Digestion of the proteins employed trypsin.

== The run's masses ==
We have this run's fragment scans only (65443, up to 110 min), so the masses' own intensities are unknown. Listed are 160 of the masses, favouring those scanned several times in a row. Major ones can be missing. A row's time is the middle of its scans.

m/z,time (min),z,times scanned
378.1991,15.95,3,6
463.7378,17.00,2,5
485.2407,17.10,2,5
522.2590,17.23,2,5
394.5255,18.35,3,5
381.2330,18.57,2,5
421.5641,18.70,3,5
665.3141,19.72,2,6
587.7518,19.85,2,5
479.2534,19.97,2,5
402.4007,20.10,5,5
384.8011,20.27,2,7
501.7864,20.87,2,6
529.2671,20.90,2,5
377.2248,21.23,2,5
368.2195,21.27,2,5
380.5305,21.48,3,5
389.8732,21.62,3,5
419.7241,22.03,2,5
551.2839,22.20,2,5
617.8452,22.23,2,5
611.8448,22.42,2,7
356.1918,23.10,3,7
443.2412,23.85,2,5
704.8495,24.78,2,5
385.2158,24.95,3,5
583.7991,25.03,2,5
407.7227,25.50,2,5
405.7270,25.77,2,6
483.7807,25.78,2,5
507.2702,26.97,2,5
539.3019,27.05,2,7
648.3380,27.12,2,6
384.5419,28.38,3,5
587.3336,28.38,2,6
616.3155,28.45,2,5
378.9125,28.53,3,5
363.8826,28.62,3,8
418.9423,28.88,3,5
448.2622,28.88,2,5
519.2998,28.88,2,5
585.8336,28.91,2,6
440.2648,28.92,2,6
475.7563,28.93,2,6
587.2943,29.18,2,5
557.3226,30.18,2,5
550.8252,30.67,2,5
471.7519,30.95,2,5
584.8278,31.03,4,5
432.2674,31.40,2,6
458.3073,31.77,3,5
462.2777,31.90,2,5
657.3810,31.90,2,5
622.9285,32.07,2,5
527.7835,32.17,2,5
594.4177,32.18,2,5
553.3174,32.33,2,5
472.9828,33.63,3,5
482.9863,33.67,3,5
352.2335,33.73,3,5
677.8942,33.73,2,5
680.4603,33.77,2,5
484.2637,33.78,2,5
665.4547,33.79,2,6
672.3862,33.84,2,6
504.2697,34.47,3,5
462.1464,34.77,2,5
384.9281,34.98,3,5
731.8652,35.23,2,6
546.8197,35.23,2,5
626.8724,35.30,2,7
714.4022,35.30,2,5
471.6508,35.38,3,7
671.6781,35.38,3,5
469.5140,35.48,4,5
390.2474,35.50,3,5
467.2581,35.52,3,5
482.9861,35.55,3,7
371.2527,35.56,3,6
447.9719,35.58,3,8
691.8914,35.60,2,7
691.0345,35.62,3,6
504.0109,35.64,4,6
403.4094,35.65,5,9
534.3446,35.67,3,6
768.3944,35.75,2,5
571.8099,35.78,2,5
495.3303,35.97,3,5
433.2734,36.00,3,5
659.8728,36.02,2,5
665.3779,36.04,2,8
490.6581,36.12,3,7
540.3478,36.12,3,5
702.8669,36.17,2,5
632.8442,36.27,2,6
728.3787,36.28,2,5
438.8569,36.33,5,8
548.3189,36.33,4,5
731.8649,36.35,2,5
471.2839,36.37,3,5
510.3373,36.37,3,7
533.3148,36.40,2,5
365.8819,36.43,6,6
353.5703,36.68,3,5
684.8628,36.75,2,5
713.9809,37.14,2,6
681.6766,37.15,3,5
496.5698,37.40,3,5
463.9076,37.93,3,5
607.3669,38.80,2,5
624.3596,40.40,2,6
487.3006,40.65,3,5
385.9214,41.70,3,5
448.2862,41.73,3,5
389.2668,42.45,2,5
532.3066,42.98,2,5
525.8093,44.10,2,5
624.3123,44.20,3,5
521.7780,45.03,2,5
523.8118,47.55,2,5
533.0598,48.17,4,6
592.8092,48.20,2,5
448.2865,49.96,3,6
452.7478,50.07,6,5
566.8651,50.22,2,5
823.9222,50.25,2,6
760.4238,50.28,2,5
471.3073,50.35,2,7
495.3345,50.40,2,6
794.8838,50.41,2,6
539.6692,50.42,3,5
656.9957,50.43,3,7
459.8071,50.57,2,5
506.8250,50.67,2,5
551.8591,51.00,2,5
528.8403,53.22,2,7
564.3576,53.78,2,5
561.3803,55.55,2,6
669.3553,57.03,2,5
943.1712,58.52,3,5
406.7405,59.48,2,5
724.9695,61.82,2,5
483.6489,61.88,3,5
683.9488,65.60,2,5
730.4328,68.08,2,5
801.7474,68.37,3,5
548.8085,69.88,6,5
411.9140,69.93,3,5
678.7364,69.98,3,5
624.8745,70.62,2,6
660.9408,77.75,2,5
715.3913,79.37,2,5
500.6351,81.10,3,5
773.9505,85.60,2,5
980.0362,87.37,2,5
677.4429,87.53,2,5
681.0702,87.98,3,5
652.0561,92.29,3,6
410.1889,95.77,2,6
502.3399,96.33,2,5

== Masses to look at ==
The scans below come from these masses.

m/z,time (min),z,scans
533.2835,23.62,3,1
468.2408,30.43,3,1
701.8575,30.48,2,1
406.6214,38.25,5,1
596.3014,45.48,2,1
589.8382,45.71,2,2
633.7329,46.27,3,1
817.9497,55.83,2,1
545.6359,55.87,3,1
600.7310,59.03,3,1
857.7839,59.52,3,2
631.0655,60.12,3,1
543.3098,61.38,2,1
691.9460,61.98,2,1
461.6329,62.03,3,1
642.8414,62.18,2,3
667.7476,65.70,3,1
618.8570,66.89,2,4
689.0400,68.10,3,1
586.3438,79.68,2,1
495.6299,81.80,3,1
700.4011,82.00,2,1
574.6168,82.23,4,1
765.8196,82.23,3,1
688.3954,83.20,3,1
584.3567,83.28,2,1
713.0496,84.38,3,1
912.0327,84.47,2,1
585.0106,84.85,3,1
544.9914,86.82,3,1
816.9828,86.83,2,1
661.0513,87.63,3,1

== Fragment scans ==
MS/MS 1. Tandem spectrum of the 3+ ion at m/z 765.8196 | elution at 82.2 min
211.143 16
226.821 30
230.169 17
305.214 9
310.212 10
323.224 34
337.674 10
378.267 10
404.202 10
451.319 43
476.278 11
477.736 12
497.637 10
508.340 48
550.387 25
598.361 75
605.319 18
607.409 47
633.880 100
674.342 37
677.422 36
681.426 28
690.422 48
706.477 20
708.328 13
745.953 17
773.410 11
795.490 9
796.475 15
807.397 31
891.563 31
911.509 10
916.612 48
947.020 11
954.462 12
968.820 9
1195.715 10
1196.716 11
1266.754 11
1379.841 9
Fragment annotation: 451.319 (y1 +K[TMTpro]); 508.340 (y2 +G); 607.409 (y3 +V); 706.477 (y4 +V); 916.612 (y6 +PL); 1195.715 (b5); 598.361 (b5++); 1266.754 (b6 +A); 633.880 (b6++); 1379.841 (b7 +I); 690.422 (b7++); 795.490 (b9++ +PL); 211.143 (internal-IP); 310.212 (internal-PLV); 305.214 (tag ion); 1196.716 (b5 M+1)
Rank 1: [TMTpro]-K[TMTpro]TLEDAIPLVVGK[TMTpro]
Estimated confidence: secure

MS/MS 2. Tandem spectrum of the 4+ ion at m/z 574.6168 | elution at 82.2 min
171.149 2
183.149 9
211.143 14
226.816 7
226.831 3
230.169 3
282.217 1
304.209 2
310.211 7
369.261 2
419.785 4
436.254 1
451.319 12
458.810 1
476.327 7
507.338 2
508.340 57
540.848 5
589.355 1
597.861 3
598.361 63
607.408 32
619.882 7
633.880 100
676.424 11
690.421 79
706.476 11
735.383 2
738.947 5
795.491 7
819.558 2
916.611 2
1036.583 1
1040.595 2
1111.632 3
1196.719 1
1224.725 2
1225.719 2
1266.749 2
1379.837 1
The same neutral mass as scan 1, in a different charge state and at about the same time. Shared peaks include that scan's b7, b7++, b9++, y1, y2, y3, y4 and y6.
Fragment annotation: 451.319 (y1 +K[TMTpro]); 508.340 (y2 +G); 607.408 (y3 +V); 304.209 (y3++); 706.476 (y4 +V); 819.558 (y5 +L); 916.611 (y6 +P); 458.810 (y6++); 369.261 (b1++ +[TMTpro]-K[TMTpro]); 419.785 (b2++ +T); 476.327 (b3++ +L); 540.848 (b4++ +E); 598.361 (b5++ +D); 1266.749 (b6 +A); 633.880 (b6++); 1379.837 (b7 +I); 690.421 (b7++); 738.947 (b8++ +P); 795.491 (b9++ +L); 589.355 (b5-H2O++); 183.149 (internal-IP-CO); 211.143 (internal-IP); 310.211 (internal-PLV)
Rank 1: [TMTpro]-K[TMTpro]TLEDAIPLVVGK[TMTpro]
Estimated confidence: secure

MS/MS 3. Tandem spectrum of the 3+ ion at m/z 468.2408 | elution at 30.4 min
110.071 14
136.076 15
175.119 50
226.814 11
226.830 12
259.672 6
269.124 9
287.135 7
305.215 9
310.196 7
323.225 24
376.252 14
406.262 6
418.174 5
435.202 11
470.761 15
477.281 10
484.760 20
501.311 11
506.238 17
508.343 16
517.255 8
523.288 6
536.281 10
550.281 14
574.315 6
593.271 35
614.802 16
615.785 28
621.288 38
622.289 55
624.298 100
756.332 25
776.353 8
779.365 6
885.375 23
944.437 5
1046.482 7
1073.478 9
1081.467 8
Fragment annotation: 175.119 (y1 +R); 435.202 (y3 +ME); 506.238 (y4 +A); 593.271 (y5 +S); 756.332 (y6 +Y); 885.375 (y7 +E); 259.672 (b2++ +[TMTpro]-GR); 484.760 (b6++); 550.281 (b7++ +M); 614.802 (b8++ +E); 287.135 (y2-NH3); 418.174 (y3-NH3); 501.311 (b2-NH3); 136.076 (imm Y); 305.215 (tag ion)
Rank 1: [TMTpro]-GREYSAMER
Estimated confidence: secure

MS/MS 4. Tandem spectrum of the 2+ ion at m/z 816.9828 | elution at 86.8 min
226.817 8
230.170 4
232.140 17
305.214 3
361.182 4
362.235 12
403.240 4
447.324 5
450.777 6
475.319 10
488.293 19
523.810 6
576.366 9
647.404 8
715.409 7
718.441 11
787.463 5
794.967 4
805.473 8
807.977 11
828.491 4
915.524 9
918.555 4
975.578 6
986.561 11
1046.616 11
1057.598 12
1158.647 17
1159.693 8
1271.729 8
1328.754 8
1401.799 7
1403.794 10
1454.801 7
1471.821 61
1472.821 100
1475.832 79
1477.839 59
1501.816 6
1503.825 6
Fragment annotation: 232.140 (y2 +GR); 361.182 (y3 +E); 715.409 (y7); 828.491 (y8 +L); 915.524 (y9 +S); 986.561 (y10 +A); 1057.598 (y11 +A); 1158.647 (y12 +T); 1271.729 (y13 +L); 362.235 (b1 +[TMTpro]-G); 475.319 (b2 +L); 576.366 (b3 +T); 647.404 (b4 +A); 718.441 (b5 +A); 805.473 (b6 +S); 918.555 (b7 +L); 975.578 (b8 +G); 1046.616 (b9 +A); 1159.693 (b10 +L); 787.463 (b6-H2O); 447.324 (a2); 807.977 (precursor-H2O++); 305.214 (tag ion)
Rank 1: [TMTpro]-GLTAASLGALLEGR
Estimated confidence: secure

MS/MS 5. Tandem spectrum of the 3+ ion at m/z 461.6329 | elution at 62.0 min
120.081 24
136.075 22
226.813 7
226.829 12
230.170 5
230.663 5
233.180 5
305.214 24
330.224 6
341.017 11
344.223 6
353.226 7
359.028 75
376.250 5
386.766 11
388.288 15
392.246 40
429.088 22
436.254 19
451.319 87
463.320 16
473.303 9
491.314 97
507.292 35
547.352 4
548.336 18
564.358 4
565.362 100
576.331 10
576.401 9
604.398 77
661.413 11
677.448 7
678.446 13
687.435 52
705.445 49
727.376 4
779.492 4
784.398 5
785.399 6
Fragment annotation: 451.319 (y1 +K[TMTpro]); 565.362 (y2 +N); 678.446 (y3 +I); 779.492 (y4 +T); 392.246 (b1 +[TMTpro]-S); 491.314 (b2 +V); 604.398 (b3 +L); 705.445 (b4 +T); 547.352 (y2-H2O); 548.336 (y2-NH3); 473.303 (b2-H2O); 687.435 (b4-H2O); 463.320 (a2); 576.401 (a3); 677.448 (a4); 305.214 (tag ion)
Rank 1: [TMTpro]-SVLTINK[TMTpro]
Estimated confidence: secure

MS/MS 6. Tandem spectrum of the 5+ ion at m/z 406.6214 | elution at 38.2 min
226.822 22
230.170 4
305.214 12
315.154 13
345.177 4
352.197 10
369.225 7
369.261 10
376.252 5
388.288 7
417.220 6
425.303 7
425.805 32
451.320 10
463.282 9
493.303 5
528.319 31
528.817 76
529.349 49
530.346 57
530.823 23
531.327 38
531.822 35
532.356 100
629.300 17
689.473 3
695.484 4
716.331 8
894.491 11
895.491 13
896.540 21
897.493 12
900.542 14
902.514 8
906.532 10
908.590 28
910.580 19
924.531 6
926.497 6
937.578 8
Fragment annotation: -
Rank 1: no reliable match

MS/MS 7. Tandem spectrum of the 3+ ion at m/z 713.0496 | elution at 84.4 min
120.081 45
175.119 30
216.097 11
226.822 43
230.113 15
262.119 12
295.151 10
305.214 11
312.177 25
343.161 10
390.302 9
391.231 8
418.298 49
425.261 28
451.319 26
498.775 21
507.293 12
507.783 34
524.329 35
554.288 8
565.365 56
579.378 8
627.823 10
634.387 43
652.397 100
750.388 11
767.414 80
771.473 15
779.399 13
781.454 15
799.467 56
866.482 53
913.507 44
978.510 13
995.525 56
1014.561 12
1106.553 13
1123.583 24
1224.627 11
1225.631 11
Fragment annotation: 175.119 (y1 +R); 312.177 (y2 +H); 425.261 (y3 +L); 524.329 (y4 +V); 767.414 (y6 +NE); 866.482 (y7 +V); 995.525 (y8 +E); 1123.583 (y9 +Q); 1224.627 (y10 +T); 418.298 (b1 +[TMTpro]-L); 565.365 (b2 +F); 652.397 (b3 +S); 799.467 (b4 +F); 913.507 (b5 +N); 1014.561 (b6 +T); 295.151 (y2-NH3); 750.388 (y6-NH3); 1106.553 (y9-NH3); 634.387 (b3-H2O); 781.454 (b4-H2O); 390.302 (a1); 771.473 (a4); 216.097 (internal-NT); 230.113 (internal-TQ); 262.119 (internal-FN); 343.161 (internal-EVN); 120.081 (imm F); 305.214 (tag ion); 1225.631 (y10 M+1)
Rank 1: [TMTpro]-LFSFNTQEVNEVLHR
Estimated confidence: secure

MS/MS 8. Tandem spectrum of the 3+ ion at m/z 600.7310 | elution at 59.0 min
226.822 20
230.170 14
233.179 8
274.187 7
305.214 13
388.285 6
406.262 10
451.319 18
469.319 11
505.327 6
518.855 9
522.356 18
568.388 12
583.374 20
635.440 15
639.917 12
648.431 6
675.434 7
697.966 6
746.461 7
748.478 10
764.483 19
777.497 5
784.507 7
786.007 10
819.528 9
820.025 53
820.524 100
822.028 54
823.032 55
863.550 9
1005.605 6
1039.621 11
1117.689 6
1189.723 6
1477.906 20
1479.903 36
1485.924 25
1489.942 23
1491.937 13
Fragment annotation: 451.319 (y1 +K[TMTpro]); 522.356 (y2 +A); 635.440 (y3 +L); 764.483 (y4 +E); 863.550 (y5 +V); 648.431 (y6++ +K[TMTpro]); 697.966 (y7++ +V); 406.262 (b1 +[TMTpro]-T); 505.327 (b2 +V); 469.319 (b3++ +K[TMTpro]); 518.855 (b4++ +V); 583.374 (b5++ +E); 639.917 (b6++ +L); 675.434 (b7++ +A); 305.214 (tag ion)
Rank 1: [TMTpro]-TVK[TMTpro]VELAK[TMTpro]
Estimated confidence: secure

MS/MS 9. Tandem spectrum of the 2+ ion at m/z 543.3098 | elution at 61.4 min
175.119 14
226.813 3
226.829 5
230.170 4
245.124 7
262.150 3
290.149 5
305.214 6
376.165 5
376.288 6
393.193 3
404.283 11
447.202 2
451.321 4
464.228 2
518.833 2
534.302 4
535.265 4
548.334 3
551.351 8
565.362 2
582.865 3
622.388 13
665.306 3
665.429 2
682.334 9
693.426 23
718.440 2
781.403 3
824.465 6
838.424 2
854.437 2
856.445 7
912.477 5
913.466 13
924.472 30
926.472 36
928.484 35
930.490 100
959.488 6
Fragment annotation: 175.119 (y1 +R); 262.150 (y2 +S); 393.193 (y3 +M); 464.228 (y4 +A); 535.265 (y5 +A); 682.334 (y6 +F); 404.283 (b1 +[TMTpro]-V); 551.351 (b2 +F); 622.388 (b3 +A); 693.426 (b4 +A); 824.465 (b5 +M); 245.124 (y2-NH3); 376.165 (y3-NH3); 447.202 (y4-NH3); 665.306 (y6-NH3); 376.288 (a1); 665.429 (a4); 534.302 (precursor-H2O++); 290.149 (internal-FAA); 305.214 (tag ion)
Rank 1: [TMTpro]-VFAAMSR
Estimated confidence: secure

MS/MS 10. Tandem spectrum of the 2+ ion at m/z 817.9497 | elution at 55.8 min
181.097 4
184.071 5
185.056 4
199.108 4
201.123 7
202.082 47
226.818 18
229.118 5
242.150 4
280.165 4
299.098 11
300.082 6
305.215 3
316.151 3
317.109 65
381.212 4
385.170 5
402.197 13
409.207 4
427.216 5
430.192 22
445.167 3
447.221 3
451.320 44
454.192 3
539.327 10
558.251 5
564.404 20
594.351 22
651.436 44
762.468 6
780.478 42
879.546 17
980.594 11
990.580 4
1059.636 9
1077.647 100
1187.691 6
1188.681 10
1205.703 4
Fragment annotation: 451.320 (y1 +K[TMTpro]); 564.404 (y2 +L); 651.436 (y3 +S); 780.478 (y4 +E); 879.546 (y5 +V); 980.594 (y6 +T); 1077.647 (y7 +P); 539.327 (y7++); 1205.703 (y8 +Q); 202.082 (b2 +NS); 317.109 (b3 +D); 430.192 (b4 +I); 558.251 (b5 +Q); 762.468 (y4-H2O); 1059.636 (y7-H2O); 1187.691 (y8-H2O); 1188.681 (y8-NH3); 594.351 (y8-H2O++); 184.071 (b2-H2O); 185.056 (b2-NH3); 299.098 (b3-H2O); 300.082 (b3-NH3); 402.197 (a4); 181.097 (internal-PT-H2O); 199.108 (internal-PT); 201.123 (internal-TV); 229.118 (internal-DI); 242.150 (internal-IQ); 316.151 (internal-SDI); 427.216 (internal-PTVE); 305.215 (tag ion)
Rank 1: NSDIQPTVESLK[TMTpro]
Estimated confidence: secure

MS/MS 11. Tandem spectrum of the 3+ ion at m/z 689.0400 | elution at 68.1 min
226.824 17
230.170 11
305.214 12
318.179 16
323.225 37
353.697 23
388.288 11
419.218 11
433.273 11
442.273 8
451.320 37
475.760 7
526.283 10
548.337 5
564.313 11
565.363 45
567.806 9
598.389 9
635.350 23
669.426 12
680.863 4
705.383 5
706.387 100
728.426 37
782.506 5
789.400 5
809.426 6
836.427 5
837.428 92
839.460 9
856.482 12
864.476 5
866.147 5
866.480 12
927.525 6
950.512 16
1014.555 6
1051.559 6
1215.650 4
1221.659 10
Fragment annotation: 451.320 (y1 +K[TMTpro]); 565.363 (y2 +N); 728.426 (y3 +Y); 856.482 (y4 +Q); 927.525 (y5 +A); 1014.555 (y6 +S); 433.273 (b1 +[TMTpro]-Q); 564.313 (b2 +M); 635.350 (b3 +A); 706.387 (b4 +A); 837.428 (b5 +M); 950.512 (b6 +I); 1051.559 (b7 +T); 548.337 (y2-NH3); 839.460 (y4-NH3); 305.214 (tag ion)
Rank 1: [TMTpro]-QMAAMITSAQYNK[TMTpro]
Estimated confidence: secure

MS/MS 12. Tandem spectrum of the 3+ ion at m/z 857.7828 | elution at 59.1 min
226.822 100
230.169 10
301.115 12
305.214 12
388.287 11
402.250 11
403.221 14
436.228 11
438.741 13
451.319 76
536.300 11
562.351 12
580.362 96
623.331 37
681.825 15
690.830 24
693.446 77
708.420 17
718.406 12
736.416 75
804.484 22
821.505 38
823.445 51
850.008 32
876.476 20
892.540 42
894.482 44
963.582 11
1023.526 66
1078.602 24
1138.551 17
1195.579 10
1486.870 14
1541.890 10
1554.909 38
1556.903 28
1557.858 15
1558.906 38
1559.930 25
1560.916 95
Fragment annotation: 451.319 (y1 +K[TMTpro]); 580.362 (y2 +E); 693.446 (y3 +L); 821.505 (y4 +Q); 892.540 (y5 +A); 963.582 (y6 +A); 1078.602 (y7 +D); 536.300 (b3 +[TMTpro]-GSS); 623.331 (b4 +S); 736.416 (b5 +I); 823.445 (b6 +S); 894.482 (b7 +A); 1023.526 (b8 +E); 1138.551 (b9 +N[Deamidated]); 1195.579 (b10 +G); 562.351 (y2-H2O); 804.484 (y4-NH3); 402.250 (y4-H2O++); 718.406 (b5-H2O); 876.476 (b7-H2O); 708.420 (a5); 301.115 (internal-N[Deamidated]GQ); 305.214 (tag ion)
Rank 1: [TMTpro]-GSSSISAEN[Deamidated]GQGIDAAQLEK[TMTpro]
Estimated confidence: secure

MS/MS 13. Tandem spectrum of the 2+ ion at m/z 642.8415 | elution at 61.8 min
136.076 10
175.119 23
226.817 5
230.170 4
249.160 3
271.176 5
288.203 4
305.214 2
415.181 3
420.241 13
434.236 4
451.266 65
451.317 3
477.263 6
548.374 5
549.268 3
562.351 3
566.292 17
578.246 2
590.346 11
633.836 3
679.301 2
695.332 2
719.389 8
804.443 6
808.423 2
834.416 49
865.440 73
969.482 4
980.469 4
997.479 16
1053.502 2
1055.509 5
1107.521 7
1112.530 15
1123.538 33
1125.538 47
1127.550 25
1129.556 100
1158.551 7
Fragment annotation: 175.119 (y1 +R); 288.203 (y2 +I); 451.266 (y3 +Y); 566.292 (y4 +D); 695.332 (y5 +E); 808.423 (y6 +L); 865.440 (y7 +G); 420.241 (b1 +[TMTpro]-D); 477.263 (b2 +G); 590.346 (b3 +L); 719.389 (b4 +E); 834.416 (b5 +D); 997.479 (b6 +Y); 271.176 (y2-NH3); 434.236 (y3-NH3); 549.268 (y4-NH3); 562.351 (a3); 969.482 (a6); 633.836 (precursor-H2O++); 415.181 (internal-GLED); 136.076 (imm Y); 305.214 (tag ion)
Rank 1: [TMTpro]-DGLEDYIR
Estimated confidence: secure

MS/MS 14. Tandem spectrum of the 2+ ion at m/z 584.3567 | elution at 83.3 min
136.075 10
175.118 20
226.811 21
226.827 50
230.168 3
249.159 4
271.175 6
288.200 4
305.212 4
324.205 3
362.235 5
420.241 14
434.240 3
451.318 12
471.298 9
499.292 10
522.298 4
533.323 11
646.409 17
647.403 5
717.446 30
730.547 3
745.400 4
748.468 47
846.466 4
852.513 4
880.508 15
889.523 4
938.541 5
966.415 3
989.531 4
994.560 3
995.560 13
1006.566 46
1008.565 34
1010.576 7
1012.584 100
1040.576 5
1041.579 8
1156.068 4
Fragment annotation: 175.118 (y1 +R); 288.200 (y2 +L); 522.298 (y4 +AY); 748.468 (y6 +LL); 420.241 (b1 +[TMTpro]-D); 533.323 (b2 +L); 646.409 (b3 +L); 717.446 (b4 +A); 880.508 (b5 +Y); 271.175 (y2-NH3); 434.240 (y3-NH3); 852.513 (a5); 136.075 (imm Y); 305.212 (tag ion)
Rank 1: [TMTpro]-DLLAYLR
Estimated confidence: secure

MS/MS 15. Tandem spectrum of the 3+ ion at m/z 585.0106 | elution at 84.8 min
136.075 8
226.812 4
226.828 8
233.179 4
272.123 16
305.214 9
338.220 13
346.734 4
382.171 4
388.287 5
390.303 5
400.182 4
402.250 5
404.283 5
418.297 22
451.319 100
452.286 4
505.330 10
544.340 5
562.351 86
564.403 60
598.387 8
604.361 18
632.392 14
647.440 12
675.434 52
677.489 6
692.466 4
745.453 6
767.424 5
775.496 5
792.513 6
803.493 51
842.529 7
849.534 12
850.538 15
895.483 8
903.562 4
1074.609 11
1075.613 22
Fragment annotation: 451.319 (y1 +K[TMTpro]); 598.387 (y2 +F); 745.453 (y3 +F); 404.283 (b1 +[TMTpro]-V); 604.361 (b3 +AE); 767.424 (b4 +Y); 895.483 (b5 +Q); 136.075 (imm Y); 305.214 (tag ion)
Rank 1: [TMTpro]-VAEYQIFFK[TMTpro]
Estimated confidence: secure
Probably mixed in: [TMTpro]-ISGLQVGDLLK[TMTpro], 3+, precursor 584.37. Ions: 505.330 (b2); 562.351 (b3); 564.403 (y2); 675.434 (b4); 677.489 (y3); 792.513 (y4); 803.493 (b5); 849.534 (y5); 1074.609 (b8)

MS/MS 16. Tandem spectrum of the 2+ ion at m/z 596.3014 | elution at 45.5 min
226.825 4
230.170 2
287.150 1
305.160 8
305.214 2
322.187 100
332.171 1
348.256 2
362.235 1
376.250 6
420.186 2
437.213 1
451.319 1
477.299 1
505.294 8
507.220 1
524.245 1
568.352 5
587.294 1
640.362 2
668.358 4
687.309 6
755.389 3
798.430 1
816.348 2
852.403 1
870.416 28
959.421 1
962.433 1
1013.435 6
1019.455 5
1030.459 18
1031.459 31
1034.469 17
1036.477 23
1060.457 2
Fragment annotation: 322.187 (y2 +FR); 437.213 (y3 +D); 524.245 (y4 +S); 687.309 (y5 +Y); 816.348 (y6 +E); 376.250 (b1 +[TMTpro]-A); 505.294 (b2 +E); 668.358 (b3 +Y); 755.389 (b4 +S); 870.416 (b5 +D); 305.160 (y2-NH3); 420.186 (y3-NH3); 507.220 (y4-NH3); 852.403 (b5-H2O); 348.256 (a1); 477.299 (a2); 640.362 (a3); 587.294 (precursor-H2O++); 305.214 (tag ion)
Rank 1: [TMTpro]-AEYSDFR
Estimated confidence: secure

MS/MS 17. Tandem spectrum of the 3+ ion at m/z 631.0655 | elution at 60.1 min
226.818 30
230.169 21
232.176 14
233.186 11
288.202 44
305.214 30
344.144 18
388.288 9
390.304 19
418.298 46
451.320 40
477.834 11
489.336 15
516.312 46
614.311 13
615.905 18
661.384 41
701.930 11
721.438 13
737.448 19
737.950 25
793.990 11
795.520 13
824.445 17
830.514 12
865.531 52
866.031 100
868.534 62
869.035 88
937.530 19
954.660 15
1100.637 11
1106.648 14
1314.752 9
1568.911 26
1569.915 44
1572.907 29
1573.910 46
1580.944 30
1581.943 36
Fragment annotation: 451.320 (y1 +K[TMTpro]); 954.660 (y3 +AK[TMTpro]); 477.834 (y3++); 615.905 (y5++ +YI); 701.930 (y7++ +GD); 737.448 (y8++ +A); 418.298 (b1 +[TMTpro]-I); 489.336 (b2 +A); 661.384 (b4 +GD); 824.445 (b5 +Y); 937.530 (b6 +I); 390.304 (a1); 305.214 (tag ion); 737.950 (y8++ M+1)
Rank 1: [TMTpro]-IAGDYIAK[TMTpro]K[TMTpro]
Estimated confidence: secure

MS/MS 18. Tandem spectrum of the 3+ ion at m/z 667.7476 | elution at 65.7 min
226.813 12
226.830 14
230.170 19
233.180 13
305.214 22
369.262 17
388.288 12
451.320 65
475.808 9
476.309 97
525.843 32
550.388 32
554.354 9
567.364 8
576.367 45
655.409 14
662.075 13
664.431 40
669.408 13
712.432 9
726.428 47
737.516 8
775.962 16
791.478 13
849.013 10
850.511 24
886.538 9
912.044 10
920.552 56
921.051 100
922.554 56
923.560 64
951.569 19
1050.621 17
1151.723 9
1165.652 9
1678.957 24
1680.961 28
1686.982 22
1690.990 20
Fragment annotation: 451.320 (y1 +K[TMTpro]); 550.388 (y2 +V); 664.431 (y3 +N); 850.511 (y4 +W); 1050.621 (y6 +VT); 1165.652 (y7 +D); 737.516 (b1 +[TMTpro]-K[TMTpro]); 369.262 (b1++); 476.309 (b3++ +VD); 525.843 (b4++ +V); 1151.723 (b5 +T); 576.367 (b5++); 669.408 (b6++ +W); 726.428 (b7++ +N); 775.962 (b8++ +V); 567.364 (b5-H2O++); 662.075 (precursor-NH3+++); 305.214 (tag ion)
Rank 1: [TMTpro]-K[TMTpro]VDVTWNVK[TMTpro]
Estimated confidence: secure

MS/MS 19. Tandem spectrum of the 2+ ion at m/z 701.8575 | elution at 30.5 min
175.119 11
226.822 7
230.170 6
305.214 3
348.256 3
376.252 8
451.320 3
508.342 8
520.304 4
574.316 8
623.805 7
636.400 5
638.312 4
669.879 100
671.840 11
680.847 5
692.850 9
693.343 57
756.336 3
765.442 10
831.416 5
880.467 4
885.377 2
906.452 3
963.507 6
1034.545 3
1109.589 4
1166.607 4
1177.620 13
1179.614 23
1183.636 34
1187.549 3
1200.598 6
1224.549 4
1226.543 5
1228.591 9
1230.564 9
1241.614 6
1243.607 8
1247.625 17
Same neutral mass as scan 3, at another charge and at about the same time. Recurring here: scan 3's y1, y6 and y7.
Fragment annotation: 175.119 (y1 +R); 756.336 (y6); 885.377 (y7 +E); 1228.591 (b8); 1200.598 (a8); 692.850 (precursor-H2O++); 693.343 (precursor-NH3++); 305.214 (tag ion)
Rank 1: [TMTpro]-GREYSAMER
Estimated confidence: probable
Probably mixed in: [TMTpro]-AM[Oxidation]DEQGK[TMTpro], 2+, precursor 701.88. Ions: 451.320 (y1); 508.342 (y2); 636.400 (y3); 638.312 (b3); 765.442 (y4); 880.467 (y5)

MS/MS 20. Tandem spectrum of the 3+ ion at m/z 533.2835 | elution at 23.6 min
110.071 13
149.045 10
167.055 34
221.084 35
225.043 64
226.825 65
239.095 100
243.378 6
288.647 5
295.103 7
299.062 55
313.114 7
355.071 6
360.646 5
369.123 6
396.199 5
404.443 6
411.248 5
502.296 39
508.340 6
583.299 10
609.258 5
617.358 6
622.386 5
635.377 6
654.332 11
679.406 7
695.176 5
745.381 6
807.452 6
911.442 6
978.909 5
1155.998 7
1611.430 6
Fragment annotation: 411.248 (y3 +VHR); 583.299 (y5 +GD); 654.332 (y6 +A); 396.199 (y7++ +H); 635.377 (b4); 807.452 (b6 +AT); 617.358 (b4-H2O); 110.071 (imm H)
Rank 1: [TMTpro]-TAASATHAGDVHR
Estimated confidence: probable

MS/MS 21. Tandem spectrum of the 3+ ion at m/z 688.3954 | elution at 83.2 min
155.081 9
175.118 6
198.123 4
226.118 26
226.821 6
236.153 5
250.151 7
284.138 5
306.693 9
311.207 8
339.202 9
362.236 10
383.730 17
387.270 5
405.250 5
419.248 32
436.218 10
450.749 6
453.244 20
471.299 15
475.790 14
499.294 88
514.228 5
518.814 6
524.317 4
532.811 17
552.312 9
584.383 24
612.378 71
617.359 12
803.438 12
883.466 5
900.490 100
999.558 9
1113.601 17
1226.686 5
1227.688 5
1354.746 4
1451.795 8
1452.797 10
Fragment annotation: 175.118 (y1 +R); 387.270 (y3 +LV); 617.359 (y5 +TE); 803.438 (y6 +W); 900.490 (y7 +P); 450.749 (y7++); 999.558 (y8 +V); 1113.601 (y9 +N); 1226.686 (y10 +L); 1354.746 (y12 +GA); 1451.795 (y13 +P); 362.236 (b1 +[TMTpro]-G); 499.294 (b2 +H); 250.151 (b2++); 612.378 (b3 +I); 306.693 (b3++); 383.730 (b5++ +PG); 419.248 (b6++ +A); 475.790 (b7++ +L); 532.811 (b8++ +N); 883.466 (y7-NH3); 471.299 (a2); 584.383 (a3); 155.081 (internal-PG); 226.118 (internal-PGA); 284.138 (internal-PW); 339.202 (internal-IPGA); 453.244 (internal-PGALN); 514.228 (internal-PWTE); 552.312 (internal-PGALNV); 1227.688 (y10 M+1); 1452.797 (y13 M+1)
Rank 1: [TMTpro]-GHIPGALNVPWTELVR
Estimated confidence: secure

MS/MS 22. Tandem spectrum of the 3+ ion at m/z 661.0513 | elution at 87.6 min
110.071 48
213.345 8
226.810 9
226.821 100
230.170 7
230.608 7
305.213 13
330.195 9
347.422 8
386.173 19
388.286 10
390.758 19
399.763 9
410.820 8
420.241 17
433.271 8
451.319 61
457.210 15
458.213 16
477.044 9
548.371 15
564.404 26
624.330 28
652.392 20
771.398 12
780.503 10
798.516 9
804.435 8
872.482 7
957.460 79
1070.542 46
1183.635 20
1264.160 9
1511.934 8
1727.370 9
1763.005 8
Fragment annotation: 451.319 (y1 +K[TMTpro]); 564.404 (y2 +L); 798.516 (y4 +HP); 399.763 (y4++); 420.241 (b1 +[TMTpro]-D); 624.330 (b3 +GF); 771.398 (b4 +F); 957.460 (b6 +AD); 1070.542 (b7 +L); 1183.635 (b8 +I); 780.503 (y4-H2O); 110.071 (imm H); 305.213 (tag ion)
Rank 1: [TMTpro]-DGFFADLIHPLK[TMTpro]
Estimated confidence: secure

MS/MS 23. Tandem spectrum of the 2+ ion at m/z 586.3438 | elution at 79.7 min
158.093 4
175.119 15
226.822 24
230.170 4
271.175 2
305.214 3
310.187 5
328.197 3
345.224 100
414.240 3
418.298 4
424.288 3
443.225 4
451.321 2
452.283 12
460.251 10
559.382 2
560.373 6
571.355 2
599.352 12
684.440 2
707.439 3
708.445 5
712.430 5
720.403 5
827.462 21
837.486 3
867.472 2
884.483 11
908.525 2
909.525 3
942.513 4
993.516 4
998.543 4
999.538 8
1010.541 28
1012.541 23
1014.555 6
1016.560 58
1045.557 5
Fragment annotation: 175.119 (y1 +R); 345.224 (y3 +GI); 460.251 (y4 +N[Deamidated]); 720.403 (y6 +FI); 452.283 (b1 +[TMTpro]-F); 599.352 (b2 +F); 712.430 (b3 +I); 827.462 (b4 +N[Deamidated]); 884.483 (b5 +G); 158.093 (y1-NH3); 271.175 (y2-NH3); 328.197 (y3-NH3); 443.225 (y4-NH3); 424.288 (a1); 571.355 (a2); 684.440 (a3); 305.214 (tag ion)
Rank 1: [TMTpro]-FFIN[Deamidated]GIR
Estimated confidence: secure

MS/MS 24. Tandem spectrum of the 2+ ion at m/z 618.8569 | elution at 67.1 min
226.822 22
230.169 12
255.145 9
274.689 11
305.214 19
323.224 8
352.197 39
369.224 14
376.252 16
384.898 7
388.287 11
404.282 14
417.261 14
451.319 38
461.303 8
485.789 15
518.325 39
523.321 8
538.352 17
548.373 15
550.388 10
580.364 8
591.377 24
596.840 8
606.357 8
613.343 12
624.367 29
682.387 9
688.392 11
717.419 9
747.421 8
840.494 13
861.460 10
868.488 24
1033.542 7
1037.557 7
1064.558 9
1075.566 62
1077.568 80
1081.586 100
Fragment annotation: 369.224 (y3 +PPR); 613.343 (y5 +PF); 861.460 (y7 +FT); 376.252 (b1 +[TMTpro]-A); 523.321 (b2 +F); 624.367 (b3 +T); 868.488 (b5 +PF); 255.145 (y2-NH3); 352.197 (y3-NH3); 606.357 (b3-H2O); 840.494 (a5); 305.214 (tag ion)
Rank 1: [TMTpro]-AFTPFPPR
Estimated confidence: secure

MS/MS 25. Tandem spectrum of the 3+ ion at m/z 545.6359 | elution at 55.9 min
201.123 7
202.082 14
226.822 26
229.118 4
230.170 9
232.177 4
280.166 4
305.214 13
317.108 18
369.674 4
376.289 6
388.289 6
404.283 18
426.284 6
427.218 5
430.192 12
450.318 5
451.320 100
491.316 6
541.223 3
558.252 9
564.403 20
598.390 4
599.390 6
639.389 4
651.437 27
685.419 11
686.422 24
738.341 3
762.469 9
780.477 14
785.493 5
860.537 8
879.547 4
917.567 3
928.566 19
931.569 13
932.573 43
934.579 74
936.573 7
The same neutral mass as scan 10, in a different charge state and at about the same time. Shared peaks include that scan's b3, b4, b5, y1, y2, y3, y4 and y5.
Fragment annotation: 451.320 (y1 +K[TMTpro]); 564.403 (y2 +L); 651.437 (y3 +S); 780.477 (y4 +E); 879.547 (y5 +V); 202.082 (b2 +NS); 317.108 (b3 +D); 430.192 (b4 +I); 558.252 (b5 +Q); 762.469 (y4-H2O); 541.223 (b5-NH3); 738.341 (b7-H2O); 201.123 (internal-TV); 229.118 (internal-DI); 427.218 (internal-PTVE); 305.214 (tag ion)
Rank 1: NSDIQPTVESLK[TMTpro]
Estimated confidence: secure

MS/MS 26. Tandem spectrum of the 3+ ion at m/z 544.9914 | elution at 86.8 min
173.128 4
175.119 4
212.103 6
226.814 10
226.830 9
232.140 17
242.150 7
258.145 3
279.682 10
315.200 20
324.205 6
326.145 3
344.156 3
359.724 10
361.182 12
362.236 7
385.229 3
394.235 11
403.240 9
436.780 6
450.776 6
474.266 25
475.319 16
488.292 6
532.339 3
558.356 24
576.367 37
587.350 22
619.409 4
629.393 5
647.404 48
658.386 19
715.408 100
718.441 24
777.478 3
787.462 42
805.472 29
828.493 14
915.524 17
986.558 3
The same neutral mass as scan 4, in a different charge state and at about the same time. Shared peaks include scan 4's b5, b6, y2, y3, y7, y8, y9 and y10.
Fragment annotation: 175.119 (y1 +R); 232.140 (y2 +G); 361.182 (y3 +E); 474.266 (y4 +L); 587.350 (y5 +L); 658.386 (y6 +A); 715.408 (y7 +G); 828.493 (y8 +L); 915.524 (y9 +S); 986.558 (y10 +A); 362.236 (b1 +[TMTpro]-G); 475.319 (b2 +L); 576.367 (b3 +T); 647.404 (b4 +A); 718.441 (b5 +A); 805.472 (b6 +S); 344.156 (y3-NH3); 558.356 (b3-H2O); 629.393 (b4-H2O); 787.462 (b6-H2O); 619.409 (a4); 777.478 (a6); 242.150 (internal-LGA); 258.145 (internal-SLG)
Rank 1: [TMTpro]-GLTAASLGALLEGR
Estimated confidence: secure

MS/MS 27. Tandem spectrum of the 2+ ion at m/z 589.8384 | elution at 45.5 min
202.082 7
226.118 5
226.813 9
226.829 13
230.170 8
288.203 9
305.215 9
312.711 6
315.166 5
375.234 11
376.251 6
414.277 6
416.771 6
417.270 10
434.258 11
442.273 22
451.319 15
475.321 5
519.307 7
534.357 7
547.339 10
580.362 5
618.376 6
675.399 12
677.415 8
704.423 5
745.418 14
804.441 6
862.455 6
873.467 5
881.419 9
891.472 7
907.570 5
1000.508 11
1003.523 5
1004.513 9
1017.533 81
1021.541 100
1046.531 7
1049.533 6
Fragment annotation: 288.203 (y2 +LR); 375.234 (y3 +S); 745.418 (y6 +IQE); 434.258 (b1 +[TMTpro]-E); 547.339 (b2 +I); 675.399 (b3 +Q); 804.441 (b4 +E); 891.472 (b5 +S); 873.467 (b5-H2O); 305.215 (tag ion)
Rank 1: [TMTpro]-EIQESLR
Estimated confidence: uncertain

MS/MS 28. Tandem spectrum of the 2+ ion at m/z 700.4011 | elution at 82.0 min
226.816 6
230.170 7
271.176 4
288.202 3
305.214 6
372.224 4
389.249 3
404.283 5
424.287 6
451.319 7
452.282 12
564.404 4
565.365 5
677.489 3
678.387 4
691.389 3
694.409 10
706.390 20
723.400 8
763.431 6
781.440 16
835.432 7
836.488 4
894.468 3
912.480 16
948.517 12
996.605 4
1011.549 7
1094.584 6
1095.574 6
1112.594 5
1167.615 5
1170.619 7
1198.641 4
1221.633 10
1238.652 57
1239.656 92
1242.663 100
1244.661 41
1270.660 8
Fragment annotation: 288.202 (y2 +IR); 389.249 (y3 +T); 706.390 (y6 +SMV); 835.432 (y7 +E); 948.517 (y8 +I); 452.282 (b1 +[TMTpro]-F); 565.365 (b2 +I); 694.409 (b3 +E); 781.440 (b4 +S); 912.480 (b5 +M); 1011.549 (b6 +V); 1112.594 (b7 +T); 271.176 (y2-NH3); 372.224 (y3-NH3); 763.431 (b4-H2O); 894.468 (b5-H2O); 1094.584 (b7-H2O); 424.287 (a1); 691.389 (precursor-H2O++); 305.214 (tag ion)
Rank 1: [TMTpro]-FIESMVTIR
Estimated confidence: secure
Probably mixed in: [TMTpro]-VGFDILK[TMTpro], 2+, precursor 700.44. Ions: 451.319 (y1); 564.404 (y2); 677.489 (y3); 723.400 (b4); 836.488 (b5); 996.605 (y6)

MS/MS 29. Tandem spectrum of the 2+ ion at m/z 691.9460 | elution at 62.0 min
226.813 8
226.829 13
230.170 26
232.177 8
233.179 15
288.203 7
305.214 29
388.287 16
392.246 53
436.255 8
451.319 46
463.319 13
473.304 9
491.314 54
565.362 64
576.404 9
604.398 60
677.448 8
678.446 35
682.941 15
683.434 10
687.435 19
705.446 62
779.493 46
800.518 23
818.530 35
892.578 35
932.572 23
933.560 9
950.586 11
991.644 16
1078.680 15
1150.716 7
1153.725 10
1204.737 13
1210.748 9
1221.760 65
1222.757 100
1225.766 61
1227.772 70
The same neutral mass as scan 5, in a different charge state and at about the same time. The peaks in common include that scan's b1, b2, b3, b4, y1, y2, y3 and y4.
Fragment annotation: 451.319 (y1 +K[TMTpro]); 565.362 (y2 +N); 678.446 (y3 +I); 779.493 (y4 +T); 892.578 (y5 +L); 991.644 (y6 +V); 392.246 (b1 +[TMTpro]-S); 491.314 (b2 +V); 604.398 (b3 +L); 705.446 (b4 +T); 818.530 (b5 +I); 932.572 (b6 +N); 473.304 (b2-H2O); 687.435 (b4-H2O); 800.518 (b5-H2O); 463.319 (a2); 576.404 (a3); 677.448 (a4); 682.941 (precursor-H2O++); 683.434 (precursor-NH3++); 305.214 (tag ion)
Rank 1: [TMTpro]-SVLTINK[TMTpro]
Estimated confidence: secure

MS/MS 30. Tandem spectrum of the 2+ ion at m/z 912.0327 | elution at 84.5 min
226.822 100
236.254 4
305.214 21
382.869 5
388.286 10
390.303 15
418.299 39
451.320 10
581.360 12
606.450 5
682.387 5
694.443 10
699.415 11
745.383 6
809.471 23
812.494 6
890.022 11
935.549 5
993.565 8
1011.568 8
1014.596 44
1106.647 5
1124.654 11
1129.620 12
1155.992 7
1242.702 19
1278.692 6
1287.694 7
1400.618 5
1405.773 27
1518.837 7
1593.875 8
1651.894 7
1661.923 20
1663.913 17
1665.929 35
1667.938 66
Fragment annotation: 699.415 (y6); 812.494 (y7 +L); 1014.596 (y9 +TT); 1129.620 (y10 +D); 1242.702 (y11 +L); 1405.773 (y12 +Y); 418.299 (b1 +[TMTpro]-L); 581.360 (b2 +Y); 694.443 (b3 +L); 809.471 (b4 +D); 1011.568 (b6 +TT); 1124.654 (b7 +L); 682.387 (y6-NH3); 993.565 (b6-H2O); 1106.647 (b7-H2O); 390.303 (a1); 305.214 (tag ion)
Rank 1: [TMTpro]-LYLDTTLPLTVNR
Estimated confidence: secure

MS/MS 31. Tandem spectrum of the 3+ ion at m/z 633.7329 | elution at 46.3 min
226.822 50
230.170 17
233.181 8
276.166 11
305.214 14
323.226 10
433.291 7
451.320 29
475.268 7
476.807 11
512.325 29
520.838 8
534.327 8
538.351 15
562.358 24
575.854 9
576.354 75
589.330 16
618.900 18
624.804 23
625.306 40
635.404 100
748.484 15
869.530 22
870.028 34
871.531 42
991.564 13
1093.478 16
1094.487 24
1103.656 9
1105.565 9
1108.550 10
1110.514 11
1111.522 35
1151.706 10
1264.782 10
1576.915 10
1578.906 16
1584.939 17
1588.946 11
Fragment annotation: 451.320 (y1 +K[TMTpro]); 538.351 (y2 +S); 635.404 (y3 +P); 748.484 (y4 +L); 433.291 (b2++ +[TMTpro]-K[TMTpro]Q); 476.807 (b3++ +S); 512.325 (b4++ +A); 1151.706 (b5 +Q); 576.354 (b5++); 1264.782 (b6 +L); 305.214 (tag ion)
Rank 1: [TMTpro]-K[TMTpro]QSAQLPSK[TMTpro]
Estimated confidence: secure

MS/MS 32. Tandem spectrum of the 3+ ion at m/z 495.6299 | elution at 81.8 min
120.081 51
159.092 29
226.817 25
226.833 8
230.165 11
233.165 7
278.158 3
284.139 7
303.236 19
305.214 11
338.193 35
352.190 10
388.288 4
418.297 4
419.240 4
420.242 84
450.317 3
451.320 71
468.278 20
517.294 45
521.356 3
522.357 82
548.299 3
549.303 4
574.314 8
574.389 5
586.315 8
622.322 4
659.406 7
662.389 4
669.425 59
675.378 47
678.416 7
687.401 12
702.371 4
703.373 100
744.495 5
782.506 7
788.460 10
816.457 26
Fragment annotation: 451.320 (y1 +K[TMTpro]); 522.357 (y2 +A); 669.425 (y3 +F); 782.506 (y4 +L); 420.242 (b1 +[TMTpro]-D); 517.294 (b2 +P); 703.373 (b3 +W); 816.457 (b4 +L); 675.378 (a3); 788.460 (a4); 284.139 (internal-PW); 120.081 (imm F); 159.092 (imm W); 305.214 (tag ion)
Rank 1: [TMTpro]-DPWLFAK[TMTpro]
Estimated confidence: secure

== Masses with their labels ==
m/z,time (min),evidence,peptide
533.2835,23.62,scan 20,[TMTpro]-TAASATHAGDVHR
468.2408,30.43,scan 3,[TMTpro]-GREYSAMER
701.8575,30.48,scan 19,[TMTpro]-GREYSAMER
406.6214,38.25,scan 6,unknown
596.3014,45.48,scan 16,[TMTpro]-AEYSDFR
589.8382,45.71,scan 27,[TMTpro]-EIQESLR (uncertain)
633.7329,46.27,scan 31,[TMTpro]-K[TMTpro]QSAQLPSK[TMTpro]
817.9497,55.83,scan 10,NSDIQPTVESLK[TMTpro]
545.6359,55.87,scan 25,NSDIQPTVESLK[TMTpro]
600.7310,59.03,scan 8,[TMTpro]-TVK[TMTpro]VELAK[TMTpro]
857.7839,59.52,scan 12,[TMTpro]-GSSSISAEN[Deamidated]GQGIDAAQLEK[TMTpro]
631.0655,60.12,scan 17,[TMTpro]-IAGDYIAK[TMTpro]K[TMTpro]
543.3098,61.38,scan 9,[TMTpro]-VFAAMSR
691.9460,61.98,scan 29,[TMTpro]-SVLTINK[TMTpro]
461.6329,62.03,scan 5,[TMTpro]-SVLTINK[TMTpro]
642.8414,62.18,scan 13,[TMTpro]-DGLEDYIR
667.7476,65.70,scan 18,[TMTpro]-K[TMTpro]VDVTWNVK[TMTpro]
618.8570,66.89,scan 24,[TMTpro]-AFTPFPPR
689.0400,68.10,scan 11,[TMTpro]-QMAAMITSAQYNK[TMTpro]
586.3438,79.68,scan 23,[TMTpro]-FFIN[Deamidated]GIR
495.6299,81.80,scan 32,[TMTpro]-DPWLFAK[TMTpro]
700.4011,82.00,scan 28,[TMTpro]-FIESMVTIR
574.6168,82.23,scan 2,[TMTpro]-K[TMTpro]TLEDAIPLVVGK[TMTpro]
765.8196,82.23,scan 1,[TMTpro]-K[TMTpro]TLEDAIPLVVGK[TMTpro]
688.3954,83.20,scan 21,[TMTpro]-GHIPGALNVPWTELVR
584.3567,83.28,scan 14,[TMTpro]-DLLAYLR
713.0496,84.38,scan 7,[TMTpro]-LFSFNTQEVNEVLHR
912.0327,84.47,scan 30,[TMTpro]-LYLDTTLPLTVNR
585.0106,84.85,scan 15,[TMTpro]-VAEYQIFFK[TMTpro]
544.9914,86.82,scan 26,[TMTpro]-GLTAASLGALLEGR
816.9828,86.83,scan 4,[TMTpro]-GLTAASLGALLEGR
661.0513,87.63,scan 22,[TMTpro]-DGFFADLIHPLK[TMTpro]